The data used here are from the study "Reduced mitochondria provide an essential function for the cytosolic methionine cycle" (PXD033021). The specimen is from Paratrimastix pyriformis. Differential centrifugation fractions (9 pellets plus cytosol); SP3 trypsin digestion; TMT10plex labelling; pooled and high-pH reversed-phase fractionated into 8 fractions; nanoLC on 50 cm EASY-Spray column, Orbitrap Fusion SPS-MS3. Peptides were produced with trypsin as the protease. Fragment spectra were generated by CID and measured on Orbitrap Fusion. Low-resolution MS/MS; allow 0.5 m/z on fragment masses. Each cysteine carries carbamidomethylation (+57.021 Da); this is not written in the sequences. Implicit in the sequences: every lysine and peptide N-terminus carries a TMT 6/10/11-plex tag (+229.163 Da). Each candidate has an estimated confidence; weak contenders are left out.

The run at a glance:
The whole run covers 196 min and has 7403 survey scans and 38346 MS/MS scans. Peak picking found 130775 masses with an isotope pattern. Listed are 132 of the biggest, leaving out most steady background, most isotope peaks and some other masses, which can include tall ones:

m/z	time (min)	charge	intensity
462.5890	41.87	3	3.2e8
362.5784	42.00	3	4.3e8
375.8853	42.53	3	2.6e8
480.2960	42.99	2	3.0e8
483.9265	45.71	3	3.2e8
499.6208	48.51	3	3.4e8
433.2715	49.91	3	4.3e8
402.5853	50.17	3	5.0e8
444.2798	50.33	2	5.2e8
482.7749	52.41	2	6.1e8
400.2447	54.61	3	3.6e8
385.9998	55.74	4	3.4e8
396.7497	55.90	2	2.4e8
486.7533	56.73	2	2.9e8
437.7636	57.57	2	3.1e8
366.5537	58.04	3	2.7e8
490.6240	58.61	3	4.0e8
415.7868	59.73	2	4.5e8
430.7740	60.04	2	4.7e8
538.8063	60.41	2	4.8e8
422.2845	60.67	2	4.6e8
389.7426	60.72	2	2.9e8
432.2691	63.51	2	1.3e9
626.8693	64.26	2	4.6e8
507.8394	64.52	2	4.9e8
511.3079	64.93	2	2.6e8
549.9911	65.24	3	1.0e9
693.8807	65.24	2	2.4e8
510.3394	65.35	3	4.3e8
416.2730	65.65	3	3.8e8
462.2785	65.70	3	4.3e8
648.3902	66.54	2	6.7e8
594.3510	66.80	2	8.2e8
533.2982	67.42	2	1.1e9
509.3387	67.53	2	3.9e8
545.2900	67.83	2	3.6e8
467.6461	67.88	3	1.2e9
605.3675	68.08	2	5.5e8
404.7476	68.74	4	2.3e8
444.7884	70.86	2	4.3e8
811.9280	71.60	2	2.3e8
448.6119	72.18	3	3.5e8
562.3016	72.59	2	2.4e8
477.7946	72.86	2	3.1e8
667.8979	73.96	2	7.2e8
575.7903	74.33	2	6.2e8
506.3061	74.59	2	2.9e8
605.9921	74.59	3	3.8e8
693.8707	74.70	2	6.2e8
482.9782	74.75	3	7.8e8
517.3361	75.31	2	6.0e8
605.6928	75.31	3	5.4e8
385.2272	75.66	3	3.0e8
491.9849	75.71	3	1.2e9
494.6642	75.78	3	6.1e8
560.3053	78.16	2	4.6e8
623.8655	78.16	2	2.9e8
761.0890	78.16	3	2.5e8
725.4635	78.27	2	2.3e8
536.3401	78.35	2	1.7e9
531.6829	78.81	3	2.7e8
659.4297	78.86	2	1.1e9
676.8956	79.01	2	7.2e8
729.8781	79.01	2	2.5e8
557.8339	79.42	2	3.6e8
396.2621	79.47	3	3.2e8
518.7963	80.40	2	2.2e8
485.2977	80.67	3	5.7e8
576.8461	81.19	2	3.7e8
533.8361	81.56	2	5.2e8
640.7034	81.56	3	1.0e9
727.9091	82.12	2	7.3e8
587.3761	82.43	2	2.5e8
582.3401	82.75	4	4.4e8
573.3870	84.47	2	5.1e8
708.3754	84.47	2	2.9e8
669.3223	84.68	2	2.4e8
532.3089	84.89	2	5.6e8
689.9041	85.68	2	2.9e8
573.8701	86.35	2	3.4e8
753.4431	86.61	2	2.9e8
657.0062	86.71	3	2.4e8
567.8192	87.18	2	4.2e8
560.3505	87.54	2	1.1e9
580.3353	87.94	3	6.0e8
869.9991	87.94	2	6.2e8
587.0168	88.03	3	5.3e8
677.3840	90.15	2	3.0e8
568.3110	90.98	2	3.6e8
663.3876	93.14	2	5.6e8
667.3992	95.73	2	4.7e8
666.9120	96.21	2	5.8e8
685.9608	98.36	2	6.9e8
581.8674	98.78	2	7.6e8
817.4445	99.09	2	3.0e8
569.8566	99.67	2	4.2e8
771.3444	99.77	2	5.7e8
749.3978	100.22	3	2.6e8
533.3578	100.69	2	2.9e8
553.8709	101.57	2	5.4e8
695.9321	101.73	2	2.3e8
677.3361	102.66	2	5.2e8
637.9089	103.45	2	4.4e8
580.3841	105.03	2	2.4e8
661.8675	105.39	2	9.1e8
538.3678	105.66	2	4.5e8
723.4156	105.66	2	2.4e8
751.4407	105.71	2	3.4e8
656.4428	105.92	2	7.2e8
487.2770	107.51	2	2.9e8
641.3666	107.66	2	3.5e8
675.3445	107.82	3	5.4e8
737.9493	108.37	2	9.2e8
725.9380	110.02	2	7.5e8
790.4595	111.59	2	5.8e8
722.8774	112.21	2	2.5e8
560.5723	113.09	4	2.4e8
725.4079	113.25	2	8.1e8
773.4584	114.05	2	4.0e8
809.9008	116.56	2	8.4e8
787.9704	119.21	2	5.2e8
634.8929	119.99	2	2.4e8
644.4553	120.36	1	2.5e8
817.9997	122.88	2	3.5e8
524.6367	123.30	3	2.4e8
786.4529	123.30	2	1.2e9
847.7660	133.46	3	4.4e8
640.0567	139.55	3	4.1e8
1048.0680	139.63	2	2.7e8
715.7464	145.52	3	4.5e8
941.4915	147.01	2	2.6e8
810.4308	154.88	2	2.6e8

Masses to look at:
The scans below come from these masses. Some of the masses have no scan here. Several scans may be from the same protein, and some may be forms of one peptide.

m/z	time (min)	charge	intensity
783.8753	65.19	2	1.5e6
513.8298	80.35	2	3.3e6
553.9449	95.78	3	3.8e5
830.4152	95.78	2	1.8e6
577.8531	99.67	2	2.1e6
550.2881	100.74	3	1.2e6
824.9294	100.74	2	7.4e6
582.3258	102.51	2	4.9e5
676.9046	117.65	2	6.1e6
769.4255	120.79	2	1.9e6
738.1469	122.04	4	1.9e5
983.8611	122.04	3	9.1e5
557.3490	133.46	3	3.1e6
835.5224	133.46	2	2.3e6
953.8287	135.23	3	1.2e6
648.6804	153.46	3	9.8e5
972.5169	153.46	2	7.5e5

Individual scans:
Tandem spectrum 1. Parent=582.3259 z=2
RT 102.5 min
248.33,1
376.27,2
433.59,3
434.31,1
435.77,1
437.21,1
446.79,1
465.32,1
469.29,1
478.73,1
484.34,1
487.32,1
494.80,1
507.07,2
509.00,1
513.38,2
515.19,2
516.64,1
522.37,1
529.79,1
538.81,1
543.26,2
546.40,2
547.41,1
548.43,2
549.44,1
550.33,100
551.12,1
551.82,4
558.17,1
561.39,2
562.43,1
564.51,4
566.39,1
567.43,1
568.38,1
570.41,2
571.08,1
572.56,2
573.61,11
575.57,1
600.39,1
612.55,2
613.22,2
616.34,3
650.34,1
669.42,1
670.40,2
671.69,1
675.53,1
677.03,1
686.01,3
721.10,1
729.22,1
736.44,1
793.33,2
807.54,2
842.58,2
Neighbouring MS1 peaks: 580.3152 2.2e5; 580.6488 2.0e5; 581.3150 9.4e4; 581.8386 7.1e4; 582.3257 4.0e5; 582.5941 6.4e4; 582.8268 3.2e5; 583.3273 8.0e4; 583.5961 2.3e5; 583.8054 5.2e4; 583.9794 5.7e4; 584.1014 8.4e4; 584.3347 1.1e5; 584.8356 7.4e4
Matched peaks:
573.61,precursor-H2O++
616.34,b(3)+
Likeliest peptide: AWELLM[+15.9949]R [strong, 90%]
Protein: Ubiquitin hydrolase (PAPYR_2143, A0ABQ8UTZ8)

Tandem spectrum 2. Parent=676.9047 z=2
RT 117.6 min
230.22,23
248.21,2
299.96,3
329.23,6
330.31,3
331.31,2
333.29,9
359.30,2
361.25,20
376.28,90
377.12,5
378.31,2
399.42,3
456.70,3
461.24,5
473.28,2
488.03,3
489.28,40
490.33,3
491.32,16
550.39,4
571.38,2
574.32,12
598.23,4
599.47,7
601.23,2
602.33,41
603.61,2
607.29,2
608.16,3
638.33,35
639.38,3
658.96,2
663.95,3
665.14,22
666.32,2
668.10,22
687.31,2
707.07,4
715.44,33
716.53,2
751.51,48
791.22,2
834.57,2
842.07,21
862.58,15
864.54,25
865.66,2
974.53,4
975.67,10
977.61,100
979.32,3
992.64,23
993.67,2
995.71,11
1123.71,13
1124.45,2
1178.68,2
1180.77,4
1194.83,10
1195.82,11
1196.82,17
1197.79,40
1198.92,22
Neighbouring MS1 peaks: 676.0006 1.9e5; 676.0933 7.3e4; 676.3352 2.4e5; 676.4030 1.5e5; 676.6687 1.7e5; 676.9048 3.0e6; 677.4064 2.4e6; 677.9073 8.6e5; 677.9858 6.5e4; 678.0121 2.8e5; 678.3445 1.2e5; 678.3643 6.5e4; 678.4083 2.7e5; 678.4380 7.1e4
Matched peaks:
977.61,b(6)+
376.28,y(1)+
751.51,y(4)+
602.33,b(3)+
489.28,b(2)+
638.33,y(3)+
715.44,b(4)+
864.54,y(5)+
992.64,y(6)+
668.10,precursor-H2O++
361.25,b(1)+
491.32,y(2)+
862.58,b(5)+
574.32,a(3)+
975.67,y(6)-NH3+
333.29,a(1)+
377.12,y(1)+ M+1
461.24,a(2)+
974.53,y(6)-H2O+
639.38,y(3)+ M+1
490.33,b(2)+ M+1
359.30,y(1)-NH3+
834.57,a(5)+
993.67,y(6)+ M+1
865.66,y(5)+ M+1
716.53,b(4)+ M+1
473.28,y(2)-H2O+
Likeliest peptide: MQILFDK [very strong, 99%]
Protein: Ubiquitin hydrolase (PAPYR_2143, A0ABQ8UTZ8)

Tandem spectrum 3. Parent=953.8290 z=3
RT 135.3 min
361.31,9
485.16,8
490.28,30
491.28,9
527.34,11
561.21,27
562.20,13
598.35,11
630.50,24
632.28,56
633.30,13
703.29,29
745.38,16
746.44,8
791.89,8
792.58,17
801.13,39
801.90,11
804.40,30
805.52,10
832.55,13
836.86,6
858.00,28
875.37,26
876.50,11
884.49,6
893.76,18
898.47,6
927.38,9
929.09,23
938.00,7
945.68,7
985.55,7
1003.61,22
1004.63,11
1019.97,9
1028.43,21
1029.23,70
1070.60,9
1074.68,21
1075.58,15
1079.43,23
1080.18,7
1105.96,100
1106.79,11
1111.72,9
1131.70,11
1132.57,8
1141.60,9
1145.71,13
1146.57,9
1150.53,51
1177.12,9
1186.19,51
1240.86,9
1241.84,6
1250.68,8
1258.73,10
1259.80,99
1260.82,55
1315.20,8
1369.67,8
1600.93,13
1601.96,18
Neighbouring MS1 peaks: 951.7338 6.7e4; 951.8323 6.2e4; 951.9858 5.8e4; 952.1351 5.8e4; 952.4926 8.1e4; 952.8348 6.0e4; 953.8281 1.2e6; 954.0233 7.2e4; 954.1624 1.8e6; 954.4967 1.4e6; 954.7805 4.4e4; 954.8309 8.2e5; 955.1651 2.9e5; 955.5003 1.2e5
Matched peaks:
1259.80,b(11)+
632.28,y(6)+ or b(4)+
1260.82,b(11)+ M+1
1150.53,b(23)++
801.13,y(17)++
804.40,y(8)+
490.28,y(4)+
703.29,y(7)+
858.00,b(16)++
561.21,y(5)+
875.37,y(9)+
929.09,b(18)++
1079.43,b(21)++
1003.61,y(10)+
1074.68,y(11)+
1028.43,b(20)++
893.76,b(17)++
1601.96,b(15)+
745.38,b(5)+
1075.58,y(11)+ M+1
562.20,y(5)+ M+1
1145.71,y(12)+
1600.93,y(17)+
832.55,b(6)+
1004.63,y(10)+ M+1
876.50,y(9)+ M+1
1131.70,b(9)+
805.52,y(8)+ M+1
1258.73,y(13)+
361.31,y(3)+
491.28,y(4)+ M+1
1146.57,y(12)+ M+1
746.44,b(5)+ M+1
1132.57,b(9)+ M+1
485.16,b(3)+
945.68,b(7)+
884.49,b(17)-H2O++
836.86,y(18)++
Likeliest peptide: SPAFLSLGEGAPSSALAAQATAAAEEGR [very strong, 99%]
Protein: Nuclear pore complex protein (PAPYR_2969, A0ABQ8UNH9)

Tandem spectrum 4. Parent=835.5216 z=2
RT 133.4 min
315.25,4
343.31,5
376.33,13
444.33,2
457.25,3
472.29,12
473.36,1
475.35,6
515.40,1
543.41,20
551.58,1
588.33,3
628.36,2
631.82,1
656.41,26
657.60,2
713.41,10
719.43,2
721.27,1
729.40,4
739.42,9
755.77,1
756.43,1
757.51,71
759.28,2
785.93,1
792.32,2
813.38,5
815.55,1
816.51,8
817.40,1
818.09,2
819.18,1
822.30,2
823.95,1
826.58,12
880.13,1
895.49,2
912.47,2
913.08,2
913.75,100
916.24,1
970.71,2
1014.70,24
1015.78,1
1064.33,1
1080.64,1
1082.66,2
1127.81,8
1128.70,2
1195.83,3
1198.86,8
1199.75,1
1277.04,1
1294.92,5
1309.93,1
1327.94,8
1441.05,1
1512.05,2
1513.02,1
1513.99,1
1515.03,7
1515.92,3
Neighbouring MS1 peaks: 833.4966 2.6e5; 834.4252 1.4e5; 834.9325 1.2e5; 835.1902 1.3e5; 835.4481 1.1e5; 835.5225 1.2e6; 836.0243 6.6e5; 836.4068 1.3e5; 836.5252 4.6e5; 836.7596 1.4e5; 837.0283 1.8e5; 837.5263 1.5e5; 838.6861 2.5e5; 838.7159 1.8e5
Matched peaks:
913.75,y(6)+
757.51,b(5)+
656.41,b(4)+
1014.70,y(7)+
543.41,b(3)+
376.33,y(1)+
826.58,precursor-H2O++
472.29,b(2)+
739.42,b(5)-H2O+
1198.86,y(9)+
816.51,y(5)+
1327.94,y(10)+
1127.81,y(8)+
475.35,y(2)+
1294.92,b(10)+
343.31,b(1)+
315.25,a(1)+
729.40,a(5)+
588.33,y(3)+
1195.83,b(9)+
628.36,a(4)+
657.60,b(4)+ M+1
1128.70,y(8)+ M+1
1015.78,y(7)+ M+1
817.40,y(5)+ M+1
1199.75,y(9)+ M+1
473.36,b(2)+ M+1
Likeliest peptide: IEALTPPMLVK [very strong, 99%]
Protein: Ubiquitin hydrolase (PAPYR_2143, A0ABQ8UTZ8)

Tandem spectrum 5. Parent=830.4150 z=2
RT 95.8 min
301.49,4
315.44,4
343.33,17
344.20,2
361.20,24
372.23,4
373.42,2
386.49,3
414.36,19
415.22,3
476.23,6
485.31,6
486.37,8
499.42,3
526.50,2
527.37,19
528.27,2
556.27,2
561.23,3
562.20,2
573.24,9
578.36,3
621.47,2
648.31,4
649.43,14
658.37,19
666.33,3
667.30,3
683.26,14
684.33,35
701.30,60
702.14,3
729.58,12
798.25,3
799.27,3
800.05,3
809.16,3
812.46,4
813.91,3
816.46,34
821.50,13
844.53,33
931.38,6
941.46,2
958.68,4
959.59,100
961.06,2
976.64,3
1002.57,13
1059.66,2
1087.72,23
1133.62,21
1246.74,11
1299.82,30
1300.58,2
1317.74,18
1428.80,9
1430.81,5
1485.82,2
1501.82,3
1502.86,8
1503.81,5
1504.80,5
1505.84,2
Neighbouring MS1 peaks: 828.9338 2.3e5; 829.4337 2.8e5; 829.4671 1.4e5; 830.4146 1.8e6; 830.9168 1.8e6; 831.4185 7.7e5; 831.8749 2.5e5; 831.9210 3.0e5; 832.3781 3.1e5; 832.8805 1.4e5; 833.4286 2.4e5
Matched peaks:
959.59,b(7)+
701.30,y(6)+
684.33,y(6)-NH3+
816.46,y(7)+
844.53,b(6)+
1299.82,b(10)+
361.20,y(3)+
1087.72,b(8)+
1133.62,y(10)+
527.37,b(3)+
414.36,b(2)+
658.37,b(4)+
1317.74,y(12)+
343.33,b(1)+
683.26,y(6)-H2O+
1002.57,y(9)+
821.50,precursor-H2O++
729.58,b(5)+
1246.74,y(11)+
573.24,y(5)+
1428.80,b(11)+
931.38,y(8)+
476.23,y(4)+
315.44,a(1)+
415.22,b(2)+ M+1
702.14,y(6)+ M+1
799.27,y(7)-NH3+
386.49,a(2)+
499.42,a(3)+
1059.66,a(8)+
1485.82,b(12)+
941.46,b(7)-H2O+
556.27,y(5)-NH3+
528.27,b(3)+ M+1
Likeliest peptide: LALMADDQPDEGR [very strong, 99%]
Protein: Nuclear pore complex protein (PAPYR_2969, A0ABQ8UNH9)

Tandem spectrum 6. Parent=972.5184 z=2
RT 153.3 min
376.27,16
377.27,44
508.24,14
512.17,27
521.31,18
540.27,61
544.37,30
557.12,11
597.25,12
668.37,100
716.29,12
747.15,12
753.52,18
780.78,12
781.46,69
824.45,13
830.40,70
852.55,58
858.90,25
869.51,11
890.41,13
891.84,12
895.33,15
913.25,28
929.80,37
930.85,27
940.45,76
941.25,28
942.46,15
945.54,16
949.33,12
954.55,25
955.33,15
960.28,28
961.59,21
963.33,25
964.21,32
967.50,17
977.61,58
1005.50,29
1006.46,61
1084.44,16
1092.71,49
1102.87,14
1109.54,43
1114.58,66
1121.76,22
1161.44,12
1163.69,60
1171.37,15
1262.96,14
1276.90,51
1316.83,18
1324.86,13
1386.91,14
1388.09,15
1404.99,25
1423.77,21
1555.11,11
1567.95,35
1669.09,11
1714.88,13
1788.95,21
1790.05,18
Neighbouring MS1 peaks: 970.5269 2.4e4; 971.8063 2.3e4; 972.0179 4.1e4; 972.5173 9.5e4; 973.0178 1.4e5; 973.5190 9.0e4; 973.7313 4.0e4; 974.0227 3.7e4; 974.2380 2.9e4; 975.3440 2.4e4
Matched peaks:
668.37,b(3)+
830.40,y(7)+
781.46,b(4)+
1114.58,b(7)+
540.27,b(2)+
1163.69,y(10)+
852.55,b(5)+
977.61,y(8)+
1276.90,y(11)+
1092.71,y(9)+
377.27,b(1)+
1567.95,y(13)+
512.17,a(2)+
1404.99,y(12)+
1423.77,b(10)+
521.31,y(4)+
753.52,a(4)+
967.50,b(6)+
1324.86,b(9)+
824.45,a(5)+
1555.11,b(11)+
1669.09,b(12)+
Likeliest peptide: FYQLADFPLVMNTR [very strong, 99%]
Protein: Ubiquitin hydrolase (PAPYR_2143, A0ABQ8UTZ8)

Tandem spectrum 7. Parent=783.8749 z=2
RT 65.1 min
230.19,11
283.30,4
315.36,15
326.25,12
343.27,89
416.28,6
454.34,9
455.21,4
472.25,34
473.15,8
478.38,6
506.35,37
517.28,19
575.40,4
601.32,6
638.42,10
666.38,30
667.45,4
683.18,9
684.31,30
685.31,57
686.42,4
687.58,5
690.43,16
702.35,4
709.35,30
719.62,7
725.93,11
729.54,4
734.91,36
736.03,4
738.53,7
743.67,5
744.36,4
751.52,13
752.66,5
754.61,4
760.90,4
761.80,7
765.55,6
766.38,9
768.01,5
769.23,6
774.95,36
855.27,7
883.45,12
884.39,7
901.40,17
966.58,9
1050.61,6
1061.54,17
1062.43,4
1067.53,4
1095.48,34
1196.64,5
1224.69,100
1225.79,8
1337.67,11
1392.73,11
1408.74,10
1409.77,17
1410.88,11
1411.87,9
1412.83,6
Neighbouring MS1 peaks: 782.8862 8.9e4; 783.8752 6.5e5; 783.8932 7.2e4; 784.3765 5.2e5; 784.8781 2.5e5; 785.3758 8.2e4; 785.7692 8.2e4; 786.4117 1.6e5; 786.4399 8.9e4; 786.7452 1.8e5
Matched peaks:
1224.69,y(10)+ or b(8)+
343.27,y(3)+ or b(1)+
506.35,b(2)+
774.95,precursor-H2O++
472.25,y(4)+
1095.48,b(7)+
666.38,b(3)+
901.40,y(8)+
1061.54,y(9)+
315.36,a(1)+
883.45,y(8)-H2O+
326.25,y(3)-NH3+
1392.73,b(10)+
638.42,a(3)+
966.58,b(6)+
454.34,y(4)-H2O+
473.15,y(4)+ M+1
478.38,a(2)+
601.32,y(5)+
1196.64,a(8)+
667.45,b(3)+ M+1
1067.53,a(7)+
1062.43,y(9)+ M+1
Likeliest peptide: LYCN[+0.9840]GQEEPAR [moderate, 75%]; else LYCNGQ[+0.9840]EEPAR [very weak, 15%]
These differ only in where the modification sits.
Protein: Nuclear pore complex protein (PAPYR_2969, A0ABQ8UNH9)

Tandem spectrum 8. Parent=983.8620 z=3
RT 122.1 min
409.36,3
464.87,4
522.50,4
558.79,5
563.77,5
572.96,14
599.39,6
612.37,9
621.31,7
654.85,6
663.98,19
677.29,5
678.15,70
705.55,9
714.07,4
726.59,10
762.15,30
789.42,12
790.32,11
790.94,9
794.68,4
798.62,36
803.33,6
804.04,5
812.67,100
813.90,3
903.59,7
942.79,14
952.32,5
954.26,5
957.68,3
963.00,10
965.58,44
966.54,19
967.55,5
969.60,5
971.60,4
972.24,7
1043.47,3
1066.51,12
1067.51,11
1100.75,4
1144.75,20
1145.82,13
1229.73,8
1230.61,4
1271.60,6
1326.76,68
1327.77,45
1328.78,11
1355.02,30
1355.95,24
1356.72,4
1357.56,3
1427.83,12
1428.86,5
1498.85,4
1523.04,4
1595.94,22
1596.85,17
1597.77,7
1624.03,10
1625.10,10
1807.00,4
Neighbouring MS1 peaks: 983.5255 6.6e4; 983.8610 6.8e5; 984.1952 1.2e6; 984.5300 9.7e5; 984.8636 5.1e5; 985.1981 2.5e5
Matched peaks:
812.67,b(13)++
678.15,b(10)++
1326.76,y(12)+
1327.77,y(12)+ M+1
965.58,y(9)+
798.62,y(15)++
1355.02,b(10)+
762.15,b(12)++
1355.95,b(10)+ M+1
1595.94,y(15)+
1144.75,b(8)+
966.54,y(9)+ M+1
663.98,y(12)++
1596.85,y(15)+ M+1
942.79,b(15)++
572.96,b(8)++
1145.82,b(8)+ M+1
1066.51,y(10)+
1427.83,y(13)+
789.42,y(15)-H2O++
1625.10,b(13)+ M+1
1624.03,b(13)+
726.59,b(11)++
705.55,y(13)-H2O++
1229.73,y(11)+
903.59,y(17)++
1428.86,y(13)+ M+1
954.26,y(18)++
522.50,b(7)++
1498.85,y(14)+
1523.04,b(12)+
1230.61,y(11)+ M+1
409.36,y(3)+
Likeliest peptide: RPFVNLSTPLPATPYTPSSGVESFR [strong, 90%]
Protein: Nuclear pore complex protein (PAPYR_2969, A0ABQ8UNH9)

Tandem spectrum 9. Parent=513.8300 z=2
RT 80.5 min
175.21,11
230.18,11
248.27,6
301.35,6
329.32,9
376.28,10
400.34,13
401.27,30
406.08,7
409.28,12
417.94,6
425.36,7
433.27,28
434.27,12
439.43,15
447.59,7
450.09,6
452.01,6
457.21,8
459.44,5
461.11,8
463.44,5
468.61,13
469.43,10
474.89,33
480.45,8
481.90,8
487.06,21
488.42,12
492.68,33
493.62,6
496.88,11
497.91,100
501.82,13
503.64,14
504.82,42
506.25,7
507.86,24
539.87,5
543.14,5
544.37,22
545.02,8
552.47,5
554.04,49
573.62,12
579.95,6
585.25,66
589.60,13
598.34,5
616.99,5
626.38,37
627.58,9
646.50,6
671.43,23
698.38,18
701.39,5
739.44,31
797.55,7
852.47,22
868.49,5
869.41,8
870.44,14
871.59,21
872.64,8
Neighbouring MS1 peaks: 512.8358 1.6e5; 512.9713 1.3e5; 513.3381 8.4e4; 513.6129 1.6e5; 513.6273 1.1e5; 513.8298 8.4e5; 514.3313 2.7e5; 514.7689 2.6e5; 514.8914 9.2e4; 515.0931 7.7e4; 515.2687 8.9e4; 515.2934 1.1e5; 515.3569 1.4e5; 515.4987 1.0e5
Matched peaks:
504.82,precursor-H2O++
626.38,b(4)+
739.44,b(5)+
401.27,y(3)+
852.47,b(6)+
698.38,y(6)+
400.34,b(2)+
175.21,y(1)+
329.32,b(1)+
301.35,a(1)+
598.34,a(4)+
Likeliest peptide: VAPELIR [strong, 95%]
Protein: Ubiquitin hydrolase (PAPYR_2143, A0ABQ8UTZ8)

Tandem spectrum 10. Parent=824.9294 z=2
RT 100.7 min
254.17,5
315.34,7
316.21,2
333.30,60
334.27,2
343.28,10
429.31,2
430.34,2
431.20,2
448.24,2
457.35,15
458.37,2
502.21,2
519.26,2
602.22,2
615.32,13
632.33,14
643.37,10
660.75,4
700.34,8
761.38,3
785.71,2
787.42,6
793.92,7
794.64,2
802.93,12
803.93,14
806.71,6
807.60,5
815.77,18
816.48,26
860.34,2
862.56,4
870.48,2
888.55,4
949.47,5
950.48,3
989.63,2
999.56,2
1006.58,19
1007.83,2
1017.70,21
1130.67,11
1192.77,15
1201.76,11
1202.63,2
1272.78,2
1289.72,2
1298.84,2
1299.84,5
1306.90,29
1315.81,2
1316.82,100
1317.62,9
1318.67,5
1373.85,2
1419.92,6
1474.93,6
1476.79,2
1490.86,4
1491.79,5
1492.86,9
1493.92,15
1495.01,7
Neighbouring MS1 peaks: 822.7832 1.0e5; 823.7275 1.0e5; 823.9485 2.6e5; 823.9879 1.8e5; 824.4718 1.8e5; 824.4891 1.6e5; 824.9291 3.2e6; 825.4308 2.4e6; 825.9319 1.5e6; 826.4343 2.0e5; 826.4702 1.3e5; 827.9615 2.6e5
Matched peaks:
1316.82,b(10)+
333.30,y(3)+
1306.90,y(12)+
1017.70,b(7)+
1006.58,y(10)+
815.77,precursor-H2O++
1192.77,y(11)+
457.35,b(2)+
632.33,y(6)+
615.32,a(3)+ or y(6)-NH3+
1201.76,b(9)+
1130.67,b(8)+
643.37,b(3)+
343.28,b(1)+
1317.62,b(10)+ M+1
700.34,b(4)+
1474.93,b(12)+
787.42,b(5)+
949.47,y(9)+
1299.84,b(10)-NH3+
888.55,b(6)+
862.56,y(8)+
950.48,y(9)+ M+1
761.38,y(7)+
448.24,y(4)+
431.20,y(4)-NH3+
999.56,b(7)-H2O+
430.34,y(4)-H2O+
1373.85,b(11)+
1289.72,y(12)-NH3+
429.31,a(2)+
519.26,y(5)+
1298.84,b(10)-H2O+
870.48,b(6)-H2O+
1202.63,b(9)+ M+1
458.37,b(2)+ M+1
Likeliest peptide: LNWGSTELADGTR [very strong, 99%]
Protein: Ubiquitin hydrolase (PAPYR_2143, A0ABQ8UTZ8)

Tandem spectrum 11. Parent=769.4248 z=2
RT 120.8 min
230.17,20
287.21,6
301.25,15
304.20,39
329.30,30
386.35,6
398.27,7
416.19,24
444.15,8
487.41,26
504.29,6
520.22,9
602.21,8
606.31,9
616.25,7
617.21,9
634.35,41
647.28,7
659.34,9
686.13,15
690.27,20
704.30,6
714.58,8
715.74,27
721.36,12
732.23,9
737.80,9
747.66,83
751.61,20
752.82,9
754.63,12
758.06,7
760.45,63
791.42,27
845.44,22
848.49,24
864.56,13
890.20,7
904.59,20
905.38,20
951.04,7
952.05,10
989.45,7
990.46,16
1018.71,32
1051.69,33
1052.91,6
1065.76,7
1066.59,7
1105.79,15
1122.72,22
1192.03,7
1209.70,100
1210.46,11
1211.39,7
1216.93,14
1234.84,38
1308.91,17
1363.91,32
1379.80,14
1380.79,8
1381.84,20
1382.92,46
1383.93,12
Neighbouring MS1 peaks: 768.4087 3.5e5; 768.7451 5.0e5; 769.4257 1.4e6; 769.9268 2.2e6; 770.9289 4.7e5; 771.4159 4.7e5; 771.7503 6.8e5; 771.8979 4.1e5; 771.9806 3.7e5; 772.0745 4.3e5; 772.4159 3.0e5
Matched peaks:
1209.70,y(11)+
747.66,b(5)+
760.45,precursor-H2O++
634.35,b(4)+
304.20,y(2)+
1234.84,b(10)+
1051.69,y(9)+
1363.91,b(11)+
1018.71,b(8)+
329.30,b(1)+
791.42,y(7)+
487.41,b(3)+
416.19,b(2)+ or y(3)-NH3+
848.49,b(6)+
1122.72,y(10)+
905.38,b(7)+
690.27,y(6)+
904.59,y(8)+
1105.79,b(9)+
301.25,a(1)+
520.22,y(4)+
398.27,b(2)-H2O+
287.21,y(2)-NH3+
Likeliest peptide: VSAFLTGLSEER [very strong, 99%]
Protein: Ubiquitin hydrolase (PAPYR_2143, A0ABQ8UTZ8)

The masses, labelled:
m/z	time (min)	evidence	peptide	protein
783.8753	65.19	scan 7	LYCN[+0.9840]GQEEPAR (site uncertain)	Nuclear pore complex protein (A0ABQ8UNH9)
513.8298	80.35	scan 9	VAPELIR	Ubiquitin hydrolase (A0ABQ8UTZ8)
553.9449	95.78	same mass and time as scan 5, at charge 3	LALMADDQPDEGR	Nuclear pore complex protein (A0ABQ8UNH9)
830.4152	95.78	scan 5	LALMADDQPDEGR	Nuclear pore complex protein (A0ABQ8UNH9)
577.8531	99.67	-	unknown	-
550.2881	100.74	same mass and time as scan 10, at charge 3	LNWGSTELADGTR	Ubiquitin hydrolase (A0ABQ8UTZ8)
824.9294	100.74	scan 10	LNWGSTELADGTR	Ubiquitin hydrolase (A0ABQ8UTZ8)
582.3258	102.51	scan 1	AWELLM[+15.9949]R	Ubiquitin hydrolase (A0ABQ8UTZ8)
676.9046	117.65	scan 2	MQILFDK	Ubiquitin hydrolase (A0ABQ8UTZ8)
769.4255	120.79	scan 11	VSAFLTGLSEER	Ubiquitin hydrolase (A0ABQ8UTZ8)
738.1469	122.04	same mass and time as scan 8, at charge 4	RPFVNLSTPLPATPYTPSSGVESFR	Nuclear pore complex protein (A0ABQ8UNH9)
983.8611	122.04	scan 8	RPFVNLSTPLPATPYTPSSGVESFR	Nuclear pore complex protein (A0ABQ8UNH9)
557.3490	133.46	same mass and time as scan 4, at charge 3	IEALTPPMLVK	Ubiquitin hydrolase (A0ABQ8UTZ8)
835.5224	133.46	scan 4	IEALTPPMLVK	Ubiquitin hydrolase (A0ABQ8UTZ8)
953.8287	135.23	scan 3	SPAFLSLGEGAPSSALAAQATAAAEEGR	Nuclear pore complex protein (A0ABQ8UNH9)
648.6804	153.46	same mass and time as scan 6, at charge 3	FYQLADFPLVMNTR	Ubiquitin hydrolase (A0ABQ8UTZ8)
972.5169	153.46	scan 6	FYQLADFPLVMNTR	Ubiquitin hydrolase (A0ABQ8UTZ8)

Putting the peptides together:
- Scans 1, 2, 4, 6, 9, 10 and 11: 7 peptides of Ubiquitin hydrolase (PAPYR_2143, A0ABQ8UTZ8). These scans cover residues 180-186, 231-242, 328-338, 880-893, 909-928 and 1003-1009 of its 1074 residues.
- Scans 3, 5, 7 and 8: 4 peptides of Nuclear pore complex protein (PAPYR_2969, A0ABQ8UNH9). These scans cover residues 9-33, 568-578, 818-845 and 1044-1056 of its 1393 residues.